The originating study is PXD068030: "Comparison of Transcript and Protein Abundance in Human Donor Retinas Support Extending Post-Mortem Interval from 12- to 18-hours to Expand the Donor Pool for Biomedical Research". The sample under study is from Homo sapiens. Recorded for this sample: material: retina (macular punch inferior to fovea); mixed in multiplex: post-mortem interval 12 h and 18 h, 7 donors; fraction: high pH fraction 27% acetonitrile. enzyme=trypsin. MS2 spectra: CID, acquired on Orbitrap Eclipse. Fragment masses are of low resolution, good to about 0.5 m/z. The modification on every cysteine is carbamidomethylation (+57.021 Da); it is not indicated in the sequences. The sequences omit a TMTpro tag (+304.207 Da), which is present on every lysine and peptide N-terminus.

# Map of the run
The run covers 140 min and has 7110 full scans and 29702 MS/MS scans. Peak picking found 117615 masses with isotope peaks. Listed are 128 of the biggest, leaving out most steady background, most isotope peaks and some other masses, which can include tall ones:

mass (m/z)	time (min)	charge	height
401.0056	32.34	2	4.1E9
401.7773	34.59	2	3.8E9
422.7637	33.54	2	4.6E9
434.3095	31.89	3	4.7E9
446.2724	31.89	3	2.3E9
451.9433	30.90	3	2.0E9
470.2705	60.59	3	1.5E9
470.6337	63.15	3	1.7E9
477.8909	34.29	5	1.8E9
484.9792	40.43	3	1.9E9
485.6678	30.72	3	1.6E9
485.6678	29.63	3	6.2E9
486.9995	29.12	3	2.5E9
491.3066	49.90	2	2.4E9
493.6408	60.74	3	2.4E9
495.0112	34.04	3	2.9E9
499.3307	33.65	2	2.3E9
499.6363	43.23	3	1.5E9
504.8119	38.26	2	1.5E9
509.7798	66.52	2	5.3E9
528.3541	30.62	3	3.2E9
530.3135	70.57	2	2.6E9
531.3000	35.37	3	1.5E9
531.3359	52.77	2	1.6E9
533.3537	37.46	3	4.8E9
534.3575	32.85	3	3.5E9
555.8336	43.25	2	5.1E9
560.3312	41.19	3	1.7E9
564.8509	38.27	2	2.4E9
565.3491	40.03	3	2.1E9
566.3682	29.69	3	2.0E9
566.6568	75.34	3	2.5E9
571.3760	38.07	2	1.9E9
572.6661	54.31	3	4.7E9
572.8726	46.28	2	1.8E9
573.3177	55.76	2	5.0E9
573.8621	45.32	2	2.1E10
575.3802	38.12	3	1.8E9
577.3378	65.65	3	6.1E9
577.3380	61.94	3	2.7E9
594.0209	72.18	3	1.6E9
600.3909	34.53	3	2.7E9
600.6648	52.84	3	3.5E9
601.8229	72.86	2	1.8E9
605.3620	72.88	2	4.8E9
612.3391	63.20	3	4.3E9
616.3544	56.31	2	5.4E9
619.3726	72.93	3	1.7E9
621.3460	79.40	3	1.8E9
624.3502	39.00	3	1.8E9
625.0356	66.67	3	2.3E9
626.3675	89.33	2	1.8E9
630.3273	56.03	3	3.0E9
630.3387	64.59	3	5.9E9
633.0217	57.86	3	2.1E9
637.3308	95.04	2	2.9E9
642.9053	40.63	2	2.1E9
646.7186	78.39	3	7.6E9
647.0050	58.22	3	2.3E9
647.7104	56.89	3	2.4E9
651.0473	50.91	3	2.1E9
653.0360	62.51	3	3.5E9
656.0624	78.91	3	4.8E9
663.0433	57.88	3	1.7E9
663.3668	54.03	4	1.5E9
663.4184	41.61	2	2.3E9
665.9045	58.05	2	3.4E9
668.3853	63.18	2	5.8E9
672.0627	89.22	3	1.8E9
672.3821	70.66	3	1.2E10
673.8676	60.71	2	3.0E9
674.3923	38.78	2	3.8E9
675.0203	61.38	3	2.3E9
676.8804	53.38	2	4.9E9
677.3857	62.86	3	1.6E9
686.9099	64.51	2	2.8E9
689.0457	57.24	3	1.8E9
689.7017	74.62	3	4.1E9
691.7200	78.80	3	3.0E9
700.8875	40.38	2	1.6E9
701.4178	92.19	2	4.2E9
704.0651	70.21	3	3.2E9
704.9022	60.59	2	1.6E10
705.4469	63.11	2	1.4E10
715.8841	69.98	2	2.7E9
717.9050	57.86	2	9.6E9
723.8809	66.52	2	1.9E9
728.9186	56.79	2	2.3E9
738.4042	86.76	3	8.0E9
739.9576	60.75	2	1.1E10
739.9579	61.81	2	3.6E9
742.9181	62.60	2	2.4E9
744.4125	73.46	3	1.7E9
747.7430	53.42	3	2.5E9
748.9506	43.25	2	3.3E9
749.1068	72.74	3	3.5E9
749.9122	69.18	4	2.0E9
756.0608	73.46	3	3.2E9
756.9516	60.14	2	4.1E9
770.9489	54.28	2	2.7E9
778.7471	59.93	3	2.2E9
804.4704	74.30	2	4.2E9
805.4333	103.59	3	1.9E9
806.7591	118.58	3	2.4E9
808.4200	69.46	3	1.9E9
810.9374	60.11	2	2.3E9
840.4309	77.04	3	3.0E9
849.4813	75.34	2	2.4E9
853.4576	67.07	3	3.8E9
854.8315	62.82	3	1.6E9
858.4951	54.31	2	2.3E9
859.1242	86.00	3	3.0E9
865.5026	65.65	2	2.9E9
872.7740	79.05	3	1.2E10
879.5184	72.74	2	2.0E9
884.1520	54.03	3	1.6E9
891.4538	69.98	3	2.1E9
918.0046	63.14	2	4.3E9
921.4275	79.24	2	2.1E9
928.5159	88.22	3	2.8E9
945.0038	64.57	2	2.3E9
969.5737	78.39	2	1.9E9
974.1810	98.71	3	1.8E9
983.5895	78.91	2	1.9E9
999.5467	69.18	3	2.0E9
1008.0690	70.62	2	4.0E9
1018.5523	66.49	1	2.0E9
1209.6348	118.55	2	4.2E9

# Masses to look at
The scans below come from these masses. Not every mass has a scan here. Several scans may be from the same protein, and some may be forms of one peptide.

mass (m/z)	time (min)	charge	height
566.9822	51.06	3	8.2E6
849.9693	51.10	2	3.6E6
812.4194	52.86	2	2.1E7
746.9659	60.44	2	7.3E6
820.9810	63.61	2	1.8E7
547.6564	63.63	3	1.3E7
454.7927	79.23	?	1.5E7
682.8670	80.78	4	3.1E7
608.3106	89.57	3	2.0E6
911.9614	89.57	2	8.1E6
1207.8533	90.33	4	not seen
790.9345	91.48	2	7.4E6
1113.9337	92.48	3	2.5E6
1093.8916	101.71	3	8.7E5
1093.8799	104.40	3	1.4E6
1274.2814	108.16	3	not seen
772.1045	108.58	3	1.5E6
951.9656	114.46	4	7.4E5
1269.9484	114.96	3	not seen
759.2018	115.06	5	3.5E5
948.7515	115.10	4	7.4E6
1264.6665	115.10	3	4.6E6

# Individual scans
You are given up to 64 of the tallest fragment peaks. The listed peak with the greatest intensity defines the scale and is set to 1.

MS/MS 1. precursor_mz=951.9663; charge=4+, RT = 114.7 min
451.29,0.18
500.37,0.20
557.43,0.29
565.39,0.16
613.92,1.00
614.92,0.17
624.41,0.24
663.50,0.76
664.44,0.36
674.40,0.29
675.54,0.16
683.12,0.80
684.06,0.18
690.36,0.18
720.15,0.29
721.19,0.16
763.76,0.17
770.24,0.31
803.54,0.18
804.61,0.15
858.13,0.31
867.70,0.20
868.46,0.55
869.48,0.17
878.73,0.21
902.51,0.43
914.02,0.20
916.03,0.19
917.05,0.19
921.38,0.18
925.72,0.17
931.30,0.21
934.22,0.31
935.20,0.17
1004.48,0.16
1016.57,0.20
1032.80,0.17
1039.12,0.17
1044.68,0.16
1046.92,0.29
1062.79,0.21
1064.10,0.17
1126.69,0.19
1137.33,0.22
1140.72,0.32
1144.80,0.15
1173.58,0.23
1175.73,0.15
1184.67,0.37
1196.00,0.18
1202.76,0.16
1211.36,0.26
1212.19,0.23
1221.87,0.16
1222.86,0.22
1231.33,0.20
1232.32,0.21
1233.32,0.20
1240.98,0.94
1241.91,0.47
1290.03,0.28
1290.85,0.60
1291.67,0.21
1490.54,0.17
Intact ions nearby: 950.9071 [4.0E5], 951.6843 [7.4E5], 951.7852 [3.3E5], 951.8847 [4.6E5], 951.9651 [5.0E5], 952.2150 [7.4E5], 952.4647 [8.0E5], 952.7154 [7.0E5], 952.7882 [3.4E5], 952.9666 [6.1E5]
Ion assignments: 690.36: y6 | 803.54: y7 | 1126.69: y20 2+ | 1240.98: y22 2+ | 1290.03: y23 2+ | 624.41: b3 | 868.46: b5 | 613.92: b8 2+ | 663.50: b9 2+ | 1137.33: b17 2+ | 1231.33: b19 2+ | 869.48: b5 13C
What it could be:
  GFDPFMNLVIDECVEMATSGQQNNIGM(ox)VVIR, 70%
  GFDPFMNLVIDECVEM(ox)ATSGQQNNIGMVVIR, 15%
These differ only in where the modification sits.
Source protein: Small nuclear ribonucleoprotein G (SNRPG, P62308)

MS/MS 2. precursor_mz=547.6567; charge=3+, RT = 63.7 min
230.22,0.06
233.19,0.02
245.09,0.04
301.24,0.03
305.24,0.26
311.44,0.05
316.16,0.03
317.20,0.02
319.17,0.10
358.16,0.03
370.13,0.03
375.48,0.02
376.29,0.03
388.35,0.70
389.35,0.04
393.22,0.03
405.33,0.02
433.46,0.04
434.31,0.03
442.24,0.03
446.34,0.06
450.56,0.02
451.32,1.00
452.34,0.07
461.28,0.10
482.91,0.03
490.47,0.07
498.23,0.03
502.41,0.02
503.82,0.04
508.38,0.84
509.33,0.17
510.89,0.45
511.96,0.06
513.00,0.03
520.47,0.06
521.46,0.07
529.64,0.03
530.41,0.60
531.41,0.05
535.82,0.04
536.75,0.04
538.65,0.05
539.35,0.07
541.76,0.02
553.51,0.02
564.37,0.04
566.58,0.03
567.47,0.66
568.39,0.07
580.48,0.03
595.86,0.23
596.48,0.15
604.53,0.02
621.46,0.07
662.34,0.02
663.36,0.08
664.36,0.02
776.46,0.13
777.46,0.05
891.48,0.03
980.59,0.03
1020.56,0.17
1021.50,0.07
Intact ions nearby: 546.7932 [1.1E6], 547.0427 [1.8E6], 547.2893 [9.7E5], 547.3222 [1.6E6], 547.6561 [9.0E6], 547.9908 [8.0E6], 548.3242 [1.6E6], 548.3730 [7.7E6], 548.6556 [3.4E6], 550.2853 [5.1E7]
Ion assignments: 451.32: y1 | 508.38: y2 | 621.46: y3 | 539.35: y7 2+ | 564.37: b2 | 663.36: b3 | 776.46: b4 | 891.48: b5 | 1020.56: b6 | 510.89: b6 2+ | 567.47: b7 2+ | 595.86: b8 2+ | 530.41: y7-H2O 2+ | 452.34: y1 13C | 509.33: y2 13C | 664.36: b3 13C | 777.46: b4 13C | 1021.50: b6 13C
What it could be:
  VCVIDEIGK, 99%
Source protein: Cancer-related nucleoside-triphosphatase (NTPCR, Q9BSD7)

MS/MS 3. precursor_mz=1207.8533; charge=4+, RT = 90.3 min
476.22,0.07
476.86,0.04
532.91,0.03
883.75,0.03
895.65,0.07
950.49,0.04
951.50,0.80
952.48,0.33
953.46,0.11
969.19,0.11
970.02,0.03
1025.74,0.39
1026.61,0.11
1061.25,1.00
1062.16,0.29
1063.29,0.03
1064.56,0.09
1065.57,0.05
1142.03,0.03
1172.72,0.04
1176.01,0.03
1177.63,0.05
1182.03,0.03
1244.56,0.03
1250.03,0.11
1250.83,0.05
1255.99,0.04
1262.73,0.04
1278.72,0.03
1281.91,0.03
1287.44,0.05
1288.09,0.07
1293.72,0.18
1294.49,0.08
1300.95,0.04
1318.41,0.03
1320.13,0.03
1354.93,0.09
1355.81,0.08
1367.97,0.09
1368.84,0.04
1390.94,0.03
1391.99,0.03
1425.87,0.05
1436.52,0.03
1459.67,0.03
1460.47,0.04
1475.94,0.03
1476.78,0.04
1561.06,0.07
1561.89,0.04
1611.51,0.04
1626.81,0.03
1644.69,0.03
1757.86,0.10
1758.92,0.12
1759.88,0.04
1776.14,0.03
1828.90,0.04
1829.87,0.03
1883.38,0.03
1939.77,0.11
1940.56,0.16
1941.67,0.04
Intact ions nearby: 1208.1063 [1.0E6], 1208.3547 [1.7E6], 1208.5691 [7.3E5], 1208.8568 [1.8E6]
Ion assignments: 951.50: y5 | 476.22: y5 2+ | 1064.56: y6 | 532.91: y6 2+ | 1177.63: y7 | 1278.72: y8 | 1354.93: y22 2+ | 1262.73: b8 | 895.65: b12 2+ | 969.19: b13 2+ | 1025.74: b14 2+ | 1061.25: b15 2+ | 1318.41: b20 2+ | 1367.97: b21 2+ | 1561.06: b25 2+ | 1611.51: b26 2+ | 1776.14: b29 2+ | 1939.77: b32 2+ | 1476.78: y10-NH3 | 1244.56: b8-H2O | 952.48: y5 13C | 1065.57: y6 13C
What it could be:
  LITEENEEEHNFFLAPGTCVVDTGITNSQTLIPDCQK, 90%
Source protein: Nibrin (NBN, O60934)

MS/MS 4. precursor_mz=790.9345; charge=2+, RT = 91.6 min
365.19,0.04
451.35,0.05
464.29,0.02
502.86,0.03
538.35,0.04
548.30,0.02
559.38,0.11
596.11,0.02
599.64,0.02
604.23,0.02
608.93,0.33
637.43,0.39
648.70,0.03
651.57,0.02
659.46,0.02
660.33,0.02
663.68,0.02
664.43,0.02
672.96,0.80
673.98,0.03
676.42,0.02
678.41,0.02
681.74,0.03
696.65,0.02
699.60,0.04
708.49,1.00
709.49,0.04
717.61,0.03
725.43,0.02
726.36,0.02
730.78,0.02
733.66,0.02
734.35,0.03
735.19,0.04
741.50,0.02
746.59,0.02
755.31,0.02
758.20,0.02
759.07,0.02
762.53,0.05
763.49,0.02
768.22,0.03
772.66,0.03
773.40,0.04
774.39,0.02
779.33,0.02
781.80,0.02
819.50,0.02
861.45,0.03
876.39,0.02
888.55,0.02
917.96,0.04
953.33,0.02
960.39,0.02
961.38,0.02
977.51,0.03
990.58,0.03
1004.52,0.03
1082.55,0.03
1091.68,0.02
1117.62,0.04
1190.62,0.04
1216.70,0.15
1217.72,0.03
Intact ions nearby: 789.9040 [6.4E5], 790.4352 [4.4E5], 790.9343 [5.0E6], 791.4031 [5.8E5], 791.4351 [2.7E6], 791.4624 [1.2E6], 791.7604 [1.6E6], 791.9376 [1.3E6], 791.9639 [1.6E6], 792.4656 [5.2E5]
Ion assignments: 365.19: y4 | 464.29: y5 | 819.50: y8 | 762.53: b4 | 1004.52: b6 | 1117.62: b7 | 1216.70: b8 | 559.38: y6-H2O | 734.35: a4 | 763.49: b4 13C | 1217.72: b8 13C
What it could be:
  ENTLNQLVGAAF, 90%
Source protein: Methylmalonate-semialdehyde/malonate-semialdehyde dehydrogenase [acylating], mitochondrial (ALDH6A1, Q02252)

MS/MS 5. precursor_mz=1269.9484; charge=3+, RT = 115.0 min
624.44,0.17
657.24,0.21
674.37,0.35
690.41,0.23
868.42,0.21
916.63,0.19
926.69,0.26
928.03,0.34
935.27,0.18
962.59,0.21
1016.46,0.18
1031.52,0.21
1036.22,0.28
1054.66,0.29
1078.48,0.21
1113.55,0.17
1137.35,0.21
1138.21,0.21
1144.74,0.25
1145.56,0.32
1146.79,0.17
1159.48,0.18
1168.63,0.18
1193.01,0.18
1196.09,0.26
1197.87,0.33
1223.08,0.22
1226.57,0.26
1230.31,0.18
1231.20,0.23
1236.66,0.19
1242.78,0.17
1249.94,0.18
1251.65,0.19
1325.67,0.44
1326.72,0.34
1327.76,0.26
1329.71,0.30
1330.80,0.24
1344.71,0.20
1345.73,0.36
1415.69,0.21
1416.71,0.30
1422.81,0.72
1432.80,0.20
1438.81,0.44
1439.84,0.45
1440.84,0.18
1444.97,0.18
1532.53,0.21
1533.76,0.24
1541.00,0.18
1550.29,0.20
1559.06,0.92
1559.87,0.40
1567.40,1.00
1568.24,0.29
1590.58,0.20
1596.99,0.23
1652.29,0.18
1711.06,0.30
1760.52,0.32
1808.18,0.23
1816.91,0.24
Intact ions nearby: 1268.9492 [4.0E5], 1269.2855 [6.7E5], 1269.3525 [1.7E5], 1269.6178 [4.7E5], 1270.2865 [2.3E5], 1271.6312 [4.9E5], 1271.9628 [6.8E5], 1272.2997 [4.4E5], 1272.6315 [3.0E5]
Ion assignments: 690.41: y6 | 1031.52: y9 | 1159.48: y10 | 1345.73: y12 | 1432.80: y13 | 1533.76: y14 | 624.44: b3 | 1113.55: b7 | 1226.57: b8 | 1325.67: b9 | 1438.81: b10 | 1036.22: b15 2+ | 1137.35: b17 2+ | 1231.20: b19 2+ | 1559.06: b25 2+ | 1415.69: y13-NH3 | 868.42: b5 or y16 2+ | 1326.72: b9 13C | 1439.84: b10 13C
What it could be:
  GFDPFMNLVIDECVEMATSGQ(deam)QNNIGM(ox)VVIR via the M+2 peak, 65%
  GFDPFMNLVIDECVEMATSGQQ(deam)NNIGM(ox)VVIR via the M+2 peak, 15%
  GFDPFMNLVIDECVEMATSGQQN(deam)NIGM(ox)VVIR via the M+2 peak, 5%
  another sequence or form, 15%
Source protein: Small nuclear ribonucleoprotein G (SNRPG, P62308)

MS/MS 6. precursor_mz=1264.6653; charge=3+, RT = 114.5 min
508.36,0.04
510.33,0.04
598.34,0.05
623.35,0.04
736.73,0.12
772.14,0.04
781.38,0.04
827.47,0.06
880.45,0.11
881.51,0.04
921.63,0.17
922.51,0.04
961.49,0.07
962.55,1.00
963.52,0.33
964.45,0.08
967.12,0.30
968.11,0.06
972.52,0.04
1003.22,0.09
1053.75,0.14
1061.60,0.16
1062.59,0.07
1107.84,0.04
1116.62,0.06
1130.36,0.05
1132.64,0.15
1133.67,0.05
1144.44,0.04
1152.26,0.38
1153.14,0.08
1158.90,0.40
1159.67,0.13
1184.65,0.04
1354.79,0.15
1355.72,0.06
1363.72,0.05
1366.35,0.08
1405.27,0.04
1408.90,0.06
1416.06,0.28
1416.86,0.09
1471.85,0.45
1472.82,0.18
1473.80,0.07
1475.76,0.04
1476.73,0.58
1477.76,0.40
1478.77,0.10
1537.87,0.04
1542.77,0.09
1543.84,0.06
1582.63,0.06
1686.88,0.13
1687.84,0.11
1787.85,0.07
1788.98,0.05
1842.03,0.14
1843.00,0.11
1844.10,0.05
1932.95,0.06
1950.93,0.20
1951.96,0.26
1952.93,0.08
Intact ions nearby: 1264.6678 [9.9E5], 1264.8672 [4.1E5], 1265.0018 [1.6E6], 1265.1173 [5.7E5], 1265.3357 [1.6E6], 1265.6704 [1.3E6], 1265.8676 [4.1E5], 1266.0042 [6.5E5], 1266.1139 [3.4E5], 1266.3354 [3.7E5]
Ion assignments: 508.36: y2 | 623.35: y3 | 962.55: y6 | 1061.60: y7 | 1132.64: y8 | 1471.85: y11 | 736.73: y11 2+ | 1542.77: y12 | 772.14: y12 2+ | 1842.03: y15 | 921.63: y15 2+ | 1003.22: y16 2+ | 1053.75: y17 2+ | 1158.90: y19 2+ | 972.52: b5 | 1363.72: b8 | 1476.73: b9 | 1686.88: b11 | 1787.85: b12 | 1950.93: b13 | 1366.35: b21 2+ | 1416.06: b22 2+ | 1932.95: b13-H2O | 1116.62: b16-H2O 2+ | 1152.26: b17-H2O 2+ | 963.52: y6 13C | 1062.59: y7 13C | 1133.67: y8 13C | 1472.82: y11 13C | 1477.76: b9 13C | 1543.84: y12 13C | 1687.84: b11 13C | 1788.98: b12 13C | 1843.00: y15 13C | 1951.96: b13 13C
What it could be:
  YEFDIEFDIPITYPTTAPEIAVPELDGK, 99%
Source protein: Ubiquitin-fold modifier-conjugating enzyme 1 (UFC1, Q9Y3C8)

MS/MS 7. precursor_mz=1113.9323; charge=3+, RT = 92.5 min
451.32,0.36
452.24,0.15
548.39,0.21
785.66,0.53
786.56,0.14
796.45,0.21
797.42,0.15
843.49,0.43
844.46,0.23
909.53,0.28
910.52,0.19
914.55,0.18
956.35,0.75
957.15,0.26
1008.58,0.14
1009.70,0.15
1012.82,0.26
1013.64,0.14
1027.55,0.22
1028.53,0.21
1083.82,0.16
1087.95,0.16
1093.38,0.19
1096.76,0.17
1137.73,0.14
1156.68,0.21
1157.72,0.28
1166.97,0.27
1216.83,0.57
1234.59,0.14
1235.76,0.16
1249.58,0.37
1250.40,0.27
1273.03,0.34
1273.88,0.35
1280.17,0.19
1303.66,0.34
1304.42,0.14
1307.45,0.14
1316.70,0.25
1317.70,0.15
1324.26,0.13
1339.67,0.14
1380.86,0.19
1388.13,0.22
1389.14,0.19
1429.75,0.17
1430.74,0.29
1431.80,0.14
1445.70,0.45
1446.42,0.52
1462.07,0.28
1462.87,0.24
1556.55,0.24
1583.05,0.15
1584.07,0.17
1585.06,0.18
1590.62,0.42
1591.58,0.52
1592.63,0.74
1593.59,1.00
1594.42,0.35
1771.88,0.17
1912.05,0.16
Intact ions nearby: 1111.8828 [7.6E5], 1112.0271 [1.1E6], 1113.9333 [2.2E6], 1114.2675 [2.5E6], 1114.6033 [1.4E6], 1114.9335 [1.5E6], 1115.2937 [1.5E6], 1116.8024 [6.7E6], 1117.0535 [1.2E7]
Ion assignments: 451.32: y1 | 796.45: y4 | 909.53: y5 | 1008.58: y6 | 1137.73: y7 | 785.66: y8 2+ | 956.35: y11 2+ | 1012.82: y12 2+ | 1249.58: y16 2+ | 1462.07: y19 2+ | 843.49: b4 | 914.55: b5 | 1027.55: b6 | 1156.68: b7 | 1316.70: b8 | 1429.75: b9 | 1166.97: b14 2+ | 1273.03: b16 2+ | 1388.13: b18 2+ | 1445.70: b19 2+ | 548.39: y2-H2O | 1083.82: y13-H2O 2+ | 1009.70: b6-H2O | 452.24: y1 13C | 844.46: b4 13C | 910.52: y5 13C | 1317.70: b8 13C
What it could be:
  LYFDALECLPEDKEVLTEDK, 99%
Source protein: Ubiquitin-like modifier-activating enzyme 1 (UBA1, P22314)

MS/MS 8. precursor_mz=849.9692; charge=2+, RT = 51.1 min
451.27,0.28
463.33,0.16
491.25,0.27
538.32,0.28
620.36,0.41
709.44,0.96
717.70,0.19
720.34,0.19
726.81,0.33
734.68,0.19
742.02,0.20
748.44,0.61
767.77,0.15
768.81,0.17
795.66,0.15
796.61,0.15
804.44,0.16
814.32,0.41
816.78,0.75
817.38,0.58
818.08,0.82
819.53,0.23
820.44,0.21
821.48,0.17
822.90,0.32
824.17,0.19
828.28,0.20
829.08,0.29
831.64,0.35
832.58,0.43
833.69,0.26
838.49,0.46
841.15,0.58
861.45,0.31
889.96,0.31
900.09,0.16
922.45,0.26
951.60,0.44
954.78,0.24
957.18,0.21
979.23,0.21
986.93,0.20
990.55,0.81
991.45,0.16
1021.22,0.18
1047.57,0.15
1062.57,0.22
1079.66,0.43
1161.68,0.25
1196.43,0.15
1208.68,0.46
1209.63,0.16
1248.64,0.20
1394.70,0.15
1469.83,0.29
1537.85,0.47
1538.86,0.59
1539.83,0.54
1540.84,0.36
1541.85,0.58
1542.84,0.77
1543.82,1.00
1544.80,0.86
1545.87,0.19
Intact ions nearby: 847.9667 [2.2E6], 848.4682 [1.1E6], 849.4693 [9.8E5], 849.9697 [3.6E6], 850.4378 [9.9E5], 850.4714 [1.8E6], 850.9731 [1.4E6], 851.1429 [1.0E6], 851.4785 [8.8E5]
Ion assignments: 451.27: y1 | 538.32: y2 | 709.44: y4 | 838.49: y5 | 951.60: y6 | 1079.66: y7 | 1208.68: y8 | 491.25: b1 | 620.36: b2 | 748.44: b3 | 861.45: b4 | 990.55: b5 | 1047.57: b6 | 1161.68: b7 | 1248.64: b8 | 1062.57: y7-NH3 | 463.33: a1 | 720.34: a3 | 841.15: parent-H2O 2+ | 991.45: b5 13C | 1209.63: y8 13C
What it could be:
  WEQIEGNSK, 99%
Source protein: Polypeptide N-acetylgalactosaminyltransferase 2 (GALNT2, Q10471)

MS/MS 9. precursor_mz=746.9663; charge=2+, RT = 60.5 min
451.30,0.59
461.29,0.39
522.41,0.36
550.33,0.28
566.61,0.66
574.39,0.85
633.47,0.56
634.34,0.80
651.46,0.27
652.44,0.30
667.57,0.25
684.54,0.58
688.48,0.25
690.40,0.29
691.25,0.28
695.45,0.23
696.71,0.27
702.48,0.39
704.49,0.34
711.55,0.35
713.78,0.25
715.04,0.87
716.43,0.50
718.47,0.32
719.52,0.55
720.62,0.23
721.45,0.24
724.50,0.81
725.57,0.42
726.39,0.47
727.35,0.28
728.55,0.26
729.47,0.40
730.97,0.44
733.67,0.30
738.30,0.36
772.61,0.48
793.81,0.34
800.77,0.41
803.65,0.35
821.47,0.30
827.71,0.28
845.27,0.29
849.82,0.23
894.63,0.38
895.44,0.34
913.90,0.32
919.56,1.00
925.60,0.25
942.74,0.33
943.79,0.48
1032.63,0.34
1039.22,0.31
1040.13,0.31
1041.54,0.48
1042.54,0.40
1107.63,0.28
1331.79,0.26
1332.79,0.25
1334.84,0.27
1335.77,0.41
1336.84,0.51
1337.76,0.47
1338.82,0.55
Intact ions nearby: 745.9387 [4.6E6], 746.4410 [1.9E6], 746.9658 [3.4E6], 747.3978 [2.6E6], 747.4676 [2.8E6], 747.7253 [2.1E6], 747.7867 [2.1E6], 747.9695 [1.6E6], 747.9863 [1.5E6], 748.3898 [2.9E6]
Ion assignments: 451.30: y1 | 919.56: y5 | 1032.63: y6 | 566.61: y7 2+ | 461.29: b2 | 574.39: b3 | 738.30: parent-H2O 2+
What it could be:
  GVIPELEK, 98%
Source protein: Solute carrier family 22 member 23 (SLC22A23, A1A5C7)

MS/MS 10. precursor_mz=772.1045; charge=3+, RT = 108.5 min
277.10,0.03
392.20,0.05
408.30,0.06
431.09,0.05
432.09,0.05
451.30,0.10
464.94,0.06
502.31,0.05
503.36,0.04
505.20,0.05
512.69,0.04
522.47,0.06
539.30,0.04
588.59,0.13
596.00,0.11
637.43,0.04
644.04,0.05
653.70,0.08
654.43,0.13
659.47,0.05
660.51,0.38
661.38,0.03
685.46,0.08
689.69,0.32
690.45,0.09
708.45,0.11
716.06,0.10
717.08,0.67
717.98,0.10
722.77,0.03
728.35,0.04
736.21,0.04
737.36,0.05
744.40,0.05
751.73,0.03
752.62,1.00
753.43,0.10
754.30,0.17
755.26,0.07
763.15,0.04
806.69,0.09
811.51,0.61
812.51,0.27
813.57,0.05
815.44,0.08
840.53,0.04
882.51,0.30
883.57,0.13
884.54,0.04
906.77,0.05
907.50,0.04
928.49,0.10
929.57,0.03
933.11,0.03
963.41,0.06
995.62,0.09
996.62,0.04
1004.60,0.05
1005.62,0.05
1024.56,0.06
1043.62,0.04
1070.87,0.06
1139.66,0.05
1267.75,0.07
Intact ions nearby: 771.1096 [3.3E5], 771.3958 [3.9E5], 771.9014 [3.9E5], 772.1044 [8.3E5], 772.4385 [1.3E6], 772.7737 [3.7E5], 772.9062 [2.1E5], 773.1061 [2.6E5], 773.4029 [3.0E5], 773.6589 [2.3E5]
Ion assignments: 502.31: y4 | 811.51: y7 | 882.51: y8 | 995.62: y9 | 815.44: b5 | 928.49: b6 | 1043.62: b7 | 596.00: b8 2+ | 660.51: b9 2+ | 717.08: b10 2+ | 752.62: b11 2+ | 812.51: y7 13C | 883.57: y8 13C | 929.57: b6 13C | 996.62: y9 13C
What it could be:
  ENPAVIDFELAPIVDLVR, 99%
Source protein: Complement component C6 (C6, P13671)

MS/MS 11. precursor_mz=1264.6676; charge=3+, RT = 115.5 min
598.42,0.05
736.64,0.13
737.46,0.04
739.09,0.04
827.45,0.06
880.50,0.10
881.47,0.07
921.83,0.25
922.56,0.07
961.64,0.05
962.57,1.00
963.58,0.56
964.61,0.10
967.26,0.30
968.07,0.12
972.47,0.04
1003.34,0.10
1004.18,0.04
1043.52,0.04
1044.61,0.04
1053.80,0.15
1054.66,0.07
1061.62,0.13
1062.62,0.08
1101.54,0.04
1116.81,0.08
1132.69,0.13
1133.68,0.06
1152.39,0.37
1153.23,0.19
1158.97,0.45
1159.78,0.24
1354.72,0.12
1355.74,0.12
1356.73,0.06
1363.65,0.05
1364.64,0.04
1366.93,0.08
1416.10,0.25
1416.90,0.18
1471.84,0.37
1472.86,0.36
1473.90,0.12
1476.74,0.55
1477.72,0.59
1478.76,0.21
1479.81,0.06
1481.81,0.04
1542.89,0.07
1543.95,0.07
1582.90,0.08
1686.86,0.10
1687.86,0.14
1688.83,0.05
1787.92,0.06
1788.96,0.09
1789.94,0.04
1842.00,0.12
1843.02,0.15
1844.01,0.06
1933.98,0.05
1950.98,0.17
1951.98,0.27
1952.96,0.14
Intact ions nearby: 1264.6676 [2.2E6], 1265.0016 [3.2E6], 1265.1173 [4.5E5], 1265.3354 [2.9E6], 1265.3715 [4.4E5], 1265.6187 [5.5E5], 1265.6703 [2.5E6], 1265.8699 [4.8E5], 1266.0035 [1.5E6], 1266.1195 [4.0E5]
The same precursor as scan 6. Shared peaks include scan 6's y8, y11, y12, y15, y15 2+, y16 2+, y17 2+ and y19 2+.
Ion assignments: 962.57: y6 | 1061.62: y7 | 1132.69: y8 | 1471.84: y11 | 1542.89: y12 | 1842.00: y15 | 921.83: y15 2+ | 1003.34: y16 2+ | 1053.80: y17 2+ | 1158.97: y19 2+ | 972.47: b5 | 1101.54: b6 | 1363.65: b8 | 1476.74: b9 | 1686.86: b11 | 1787.92: b12 | 1950.98: b13 | 1416.10: b22 2+ | 1933.98: b13-NH3 | 1116.81: b16-H2O 2+ | 1152.39: b17-H2O 2+ | 736.64: y11 2+ or y4 | 963.58: y6 13C | 1062.62: y7 13C | 1133.68: y8 13C | 1364.64: b8 13C | 1472.86: y11 13C | 1477.72: b9 13C | 1543.95: y12 13C | 1843.02: y15 13C
What it could be:
  YEFDIEFDIPITYPTTAPEIAVPELDGK, 90%
Source protein: Ubiquitin-fold modifier-conjugating enzyme 1 (UFC1, Q9Y3C8)

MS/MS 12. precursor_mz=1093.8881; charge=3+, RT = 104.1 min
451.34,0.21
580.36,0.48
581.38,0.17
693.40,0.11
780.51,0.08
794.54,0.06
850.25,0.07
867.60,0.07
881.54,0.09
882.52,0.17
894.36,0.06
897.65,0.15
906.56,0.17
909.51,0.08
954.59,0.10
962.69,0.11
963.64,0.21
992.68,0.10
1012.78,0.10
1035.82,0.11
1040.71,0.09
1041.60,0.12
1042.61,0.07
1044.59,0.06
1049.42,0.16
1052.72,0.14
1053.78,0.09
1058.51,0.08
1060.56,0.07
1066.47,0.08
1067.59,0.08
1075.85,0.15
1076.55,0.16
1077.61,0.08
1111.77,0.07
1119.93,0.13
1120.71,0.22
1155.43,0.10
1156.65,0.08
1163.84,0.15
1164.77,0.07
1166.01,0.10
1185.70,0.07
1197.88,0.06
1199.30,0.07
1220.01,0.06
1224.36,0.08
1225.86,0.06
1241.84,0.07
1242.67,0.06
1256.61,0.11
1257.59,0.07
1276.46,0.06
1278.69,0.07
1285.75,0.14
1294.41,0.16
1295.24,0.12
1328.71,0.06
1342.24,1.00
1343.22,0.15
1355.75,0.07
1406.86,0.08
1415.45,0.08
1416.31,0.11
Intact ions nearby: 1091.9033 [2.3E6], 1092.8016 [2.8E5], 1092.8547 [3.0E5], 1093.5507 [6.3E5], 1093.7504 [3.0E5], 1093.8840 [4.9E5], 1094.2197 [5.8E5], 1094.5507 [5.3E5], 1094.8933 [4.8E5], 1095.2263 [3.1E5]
Ion assignments: 451.34: y1 | 580.36: y2 | 693.40: y3 | 794.54: y4 | 909.51: y5 | 1040.71: y6 | 1256.61: y8 | 1355.75: y9 | 882.52: b5 | 1052.72: b7 | 906.56: b15 2+ | 1012.78: b17 2+ | 1120.71: b19 2+ | 1294.41: b22 2+ | 1415.45: b24 2+ | 897.65: b15-H2O 2+ | 1111.77: b19-H2O 2+ | 581.38: y2 13C | 1053.78: b7 13C | 1257.59: y8 13C
What it could be:
  N(deam)FAMIGLGCGEGGEIIVTDMDTIEK, 80%
  another sequence or form, 20%
Source protein: Ubiquitin-like modifier-activating enzyme 1 (UBA1, P22314), if the peptide is right

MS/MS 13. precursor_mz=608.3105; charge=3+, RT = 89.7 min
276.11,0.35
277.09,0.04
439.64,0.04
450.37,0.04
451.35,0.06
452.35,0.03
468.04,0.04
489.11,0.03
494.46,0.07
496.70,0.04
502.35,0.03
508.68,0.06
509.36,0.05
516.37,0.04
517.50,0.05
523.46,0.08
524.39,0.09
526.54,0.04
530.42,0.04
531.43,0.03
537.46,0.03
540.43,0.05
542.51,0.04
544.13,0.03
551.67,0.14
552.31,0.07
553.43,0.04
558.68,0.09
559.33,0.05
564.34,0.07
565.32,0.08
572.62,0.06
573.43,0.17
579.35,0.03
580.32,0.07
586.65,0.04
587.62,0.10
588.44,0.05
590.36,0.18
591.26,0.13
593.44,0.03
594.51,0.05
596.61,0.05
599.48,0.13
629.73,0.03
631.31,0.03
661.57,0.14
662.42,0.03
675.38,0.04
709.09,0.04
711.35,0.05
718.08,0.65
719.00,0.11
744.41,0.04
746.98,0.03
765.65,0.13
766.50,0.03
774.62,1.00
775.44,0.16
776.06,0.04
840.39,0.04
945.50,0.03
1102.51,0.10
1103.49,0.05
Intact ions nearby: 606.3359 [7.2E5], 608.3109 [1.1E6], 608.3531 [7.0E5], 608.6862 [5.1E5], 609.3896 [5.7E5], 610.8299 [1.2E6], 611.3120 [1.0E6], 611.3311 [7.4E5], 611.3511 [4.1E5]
Ion assignments: 276.11: y2 | 502.35: y4 | 631.31: y5 | 744.41: y6 | 945.50: y9 | 590.36: b2 | 661.57: b9 2+ | 718.08: b10 2+ | 774.62: b11 2+ | 765.65: b11-H2O 2+
What it could be:
  VWQCGGSLEIIPC, 99%
Source protein: Polypeptide N-acetylgalactosaminyltransferase 2 (GALNT2, Q10471)

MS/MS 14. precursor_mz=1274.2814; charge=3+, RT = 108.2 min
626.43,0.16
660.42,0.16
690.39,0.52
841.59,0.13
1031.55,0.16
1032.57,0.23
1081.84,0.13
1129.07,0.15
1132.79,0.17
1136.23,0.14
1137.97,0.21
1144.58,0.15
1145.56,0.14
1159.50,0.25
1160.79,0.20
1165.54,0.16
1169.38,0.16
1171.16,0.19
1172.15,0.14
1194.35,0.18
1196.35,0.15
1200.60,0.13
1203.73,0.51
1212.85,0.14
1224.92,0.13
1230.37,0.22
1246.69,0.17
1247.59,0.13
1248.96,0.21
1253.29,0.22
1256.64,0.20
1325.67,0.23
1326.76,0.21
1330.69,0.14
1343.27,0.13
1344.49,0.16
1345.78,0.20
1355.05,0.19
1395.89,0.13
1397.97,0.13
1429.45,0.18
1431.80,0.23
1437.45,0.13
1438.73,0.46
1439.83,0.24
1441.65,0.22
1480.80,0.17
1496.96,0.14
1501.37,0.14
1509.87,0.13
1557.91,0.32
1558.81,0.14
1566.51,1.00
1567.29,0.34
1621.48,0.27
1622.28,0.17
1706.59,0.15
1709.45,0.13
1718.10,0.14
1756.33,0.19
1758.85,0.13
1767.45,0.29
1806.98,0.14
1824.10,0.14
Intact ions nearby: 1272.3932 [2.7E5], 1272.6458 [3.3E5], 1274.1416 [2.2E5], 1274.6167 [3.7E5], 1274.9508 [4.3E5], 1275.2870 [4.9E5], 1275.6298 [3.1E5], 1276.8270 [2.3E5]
Ion assignments: 690.39: y6 | 1031.55: y9 | 1159.50: y10 | 1431.80: y13 | 1325.67: b9 | 1438.73: b10 | 1395.89: b22 2+ | 1509.87: b24 2+ | 1566.51: b25 2+ | 1718.10: b28 2+ | 1767.45: b29 2+ | 1824.10: b30 2+ | 1345.78: y24-H2O 2+ | 1136.23: b17-H2O 2+ | 1326.76: b9 13C | 1439.83: b10 13C
What it could be:
  GFDPFMNLVIDECVEM(ox)ATSGQQNNIGM(ox)VVIR, 85%
  GFDPFM(ox)NLVIDECVEMATSGQQNNIGM(ox)VVIR, 5%
These differ only in where the modification sits.
Source protein: Small nuclear ribonucleoprotein G (SNRPG, P62308)

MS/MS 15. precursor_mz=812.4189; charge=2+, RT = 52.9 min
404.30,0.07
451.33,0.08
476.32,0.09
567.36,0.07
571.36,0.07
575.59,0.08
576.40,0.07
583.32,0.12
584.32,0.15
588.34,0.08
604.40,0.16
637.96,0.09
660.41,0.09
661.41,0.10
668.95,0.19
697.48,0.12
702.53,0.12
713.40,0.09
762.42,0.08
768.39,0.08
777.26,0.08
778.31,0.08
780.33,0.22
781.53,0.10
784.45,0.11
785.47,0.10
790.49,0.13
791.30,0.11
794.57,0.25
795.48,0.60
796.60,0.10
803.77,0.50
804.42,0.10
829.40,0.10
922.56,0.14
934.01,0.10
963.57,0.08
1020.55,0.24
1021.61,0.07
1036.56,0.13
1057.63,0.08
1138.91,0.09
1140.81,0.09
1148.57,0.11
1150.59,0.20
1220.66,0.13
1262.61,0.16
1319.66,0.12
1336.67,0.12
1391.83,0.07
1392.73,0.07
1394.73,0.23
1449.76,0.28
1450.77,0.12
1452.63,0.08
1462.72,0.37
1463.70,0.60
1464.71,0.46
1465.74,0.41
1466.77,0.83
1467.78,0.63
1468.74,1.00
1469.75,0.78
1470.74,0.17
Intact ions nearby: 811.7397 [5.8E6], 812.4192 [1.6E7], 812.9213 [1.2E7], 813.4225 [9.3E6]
Ion assignments: 588.34: y4 | 702.53: y5 | 963.57: y7 | 1020.55: y8 | 1148.57: y9 | 1262.61: y10 | 476.32: b2 | 604.40: b3 | 661.41: b4 | 922.56: b6 | 1036.56: b7 | 1150.59: b8 | 1336.67: b9 | 1449.76: b10 | 571.36: y4-NH3 | 790.49: b5-H2O | 1319.66: b9-NH3 | 803.77: parent-H2O 2+ | 1021.61: y8 13C | 1450.77: b10 13C
What it could be:
  GNQGFNNNWLR, 99%
Source protein: Cartilage acidic protein 1 (CRTAC1, Q9NQ79)

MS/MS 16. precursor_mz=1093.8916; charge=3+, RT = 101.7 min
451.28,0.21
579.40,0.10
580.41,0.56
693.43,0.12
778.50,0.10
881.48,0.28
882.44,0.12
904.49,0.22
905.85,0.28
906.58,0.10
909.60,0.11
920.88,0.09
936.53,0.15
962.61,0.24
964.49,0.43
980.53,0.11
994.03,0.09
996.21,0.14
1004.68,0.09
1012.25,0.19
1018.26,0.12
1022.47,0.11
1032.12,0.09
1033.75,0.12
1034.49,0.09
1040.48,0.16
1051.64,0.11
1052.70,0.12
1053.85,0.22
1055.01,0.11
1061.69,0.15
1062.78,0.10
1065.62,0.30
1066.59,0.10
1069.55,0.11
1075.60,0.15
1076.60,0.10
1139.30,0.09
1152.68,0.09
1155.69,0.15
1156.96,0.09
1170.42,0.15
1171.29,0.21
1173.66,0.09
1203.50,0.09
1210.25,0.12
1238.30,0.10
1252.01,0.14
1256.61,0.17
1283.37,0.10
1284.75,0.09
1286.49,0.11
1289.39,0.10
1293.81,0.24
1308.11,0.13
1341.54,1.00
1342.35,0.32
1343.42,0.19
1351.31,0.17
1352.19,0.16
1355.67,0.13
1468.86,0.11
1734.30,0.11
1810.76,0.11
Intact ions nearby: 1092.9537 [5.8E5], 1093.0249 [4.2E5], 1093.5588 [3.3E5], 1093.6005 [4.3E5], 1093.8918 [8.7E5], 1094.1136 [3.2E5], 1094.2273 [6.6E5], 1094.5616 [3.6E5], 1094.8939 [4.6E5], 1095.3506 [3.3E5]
Ion assignments: 451.28: y1 | 580.41: y2 | 693.43: y3 | 909.60: y5 | 1040.48: y6 | 1155.69: y7 | 1256.61: y8 | 1355.67: y9 | 1468.86: y10 | 1171.29: y19 2+ | 881.48: b5 | 1051.64: b7 | 1810.76: b15 | 905.85: b15 2+ | 962.61: b16 2+ | 1012.25: b17 2+ | 1293.81: b22 2+ | 1284.75: b22-H2O 2+ | 1341.54: b23-H2O 2+ | 882.44: b5 13C
What it could be:
  NFAMIGLGCGEGGEIIVTDMDTIEK via the M+1 peak, 90%
Source protein: Ubiquitin-like modifier-activating enzyme 1 (UBA1, P22314)

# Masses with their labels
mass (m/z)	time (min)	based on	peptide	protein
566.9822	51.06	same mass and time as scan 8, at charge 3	WEQIEGNSK	GALNT2
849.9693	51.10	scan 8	WEQIEGNSK	GALNT2
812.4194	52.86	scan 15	GNQGFNNNWLR	CRTAC1
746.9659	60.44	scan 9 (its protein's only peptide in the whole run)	GVIPELEK	SLC22A23 (rests on one peptide)
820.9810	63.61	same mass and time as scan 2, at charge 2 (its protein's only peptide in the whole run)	VCVIDEIGK	NTPCR (rests on one peptide)
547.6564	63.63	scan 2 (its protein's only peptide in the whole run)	VCVIDEIGK	NTPCR (rests on one peptide)
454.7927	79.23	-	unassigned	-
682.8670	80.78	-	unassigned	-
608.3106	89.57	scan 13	VWQCGGSLEIIPC	GALNT2
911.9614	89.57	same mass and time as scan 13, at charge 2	VWQCGGSLEIIPC	GALNT2
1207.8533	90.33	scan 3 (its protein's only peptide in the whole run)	LITEENEEEHNFFLAPGTCVVDTGITNSQTLIPDCQK	NBN (rests on one peptide)
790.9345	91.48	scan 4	ENTLNQLVGAAF	ALDH6A1
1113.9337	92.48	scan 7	LYFDALECLPEDKEVLTEDK	UBA1
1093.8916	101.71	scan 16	NFAMIGLGCGEGGEIIVTDMDTIEK via the M+1 peak	UBA1
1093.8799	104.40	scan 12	N(deam)FAMIGLGCGEGGEIIVTDMDTIEK (uncertain)	UBA1, if the peptide is right
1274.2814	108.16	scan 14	GFDPFMNLVIDECVEM(ox)ATSGQQNNIGM(ox)VVIR (site uncertain)	SNRPG
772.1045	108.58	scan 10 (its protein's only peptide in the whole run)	ENPAVIDFELAPIVDLVR	C6 (rests on one peptide)
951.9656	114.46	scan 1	GFDPFMNLVIDECVEMATSGQQNNIGM(ox)VVIR (site uncertain)	SNRPG
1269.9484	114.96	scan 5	GFDPFMNLVIDECVEMATSGQ(deam)QNNIGM(ox)VVIR via the M+2 peak (uncertain)	SNRPG
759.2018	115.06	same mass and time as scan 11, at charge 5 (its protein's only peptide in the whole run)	YEFDIEFDIPITYPTTAPEIAVPELDGK	UFC1 (rests on one peptide)
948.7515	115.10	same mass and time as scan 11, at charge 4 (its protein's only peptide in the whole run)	YEFDIEFDIPITYPTTAPEIAVPELDGK	UFC1 (rests on one peptide)
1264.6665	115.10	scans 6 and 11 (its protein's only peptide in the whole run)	YEFDIEFDIPITYPTTAPEIAVPELDGK	UFC1 (rests on one peptide)

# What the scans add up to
- Scans 7 and 16: 2 peptides of Ubiquitin-like modifier-activating enzyme 1 (UBA1, P22314). These scans cover residues 424-443 and 486-510 of its 1058 residues. Scan 12 may belong here too.
- Scans 8 and 13: 2 peptides of Polypeptide N-acetylgalactosaminyltransferase 2 (GALNT2, Q10471). These scans cover residues 342-354 and 522-530 of its 571 residues.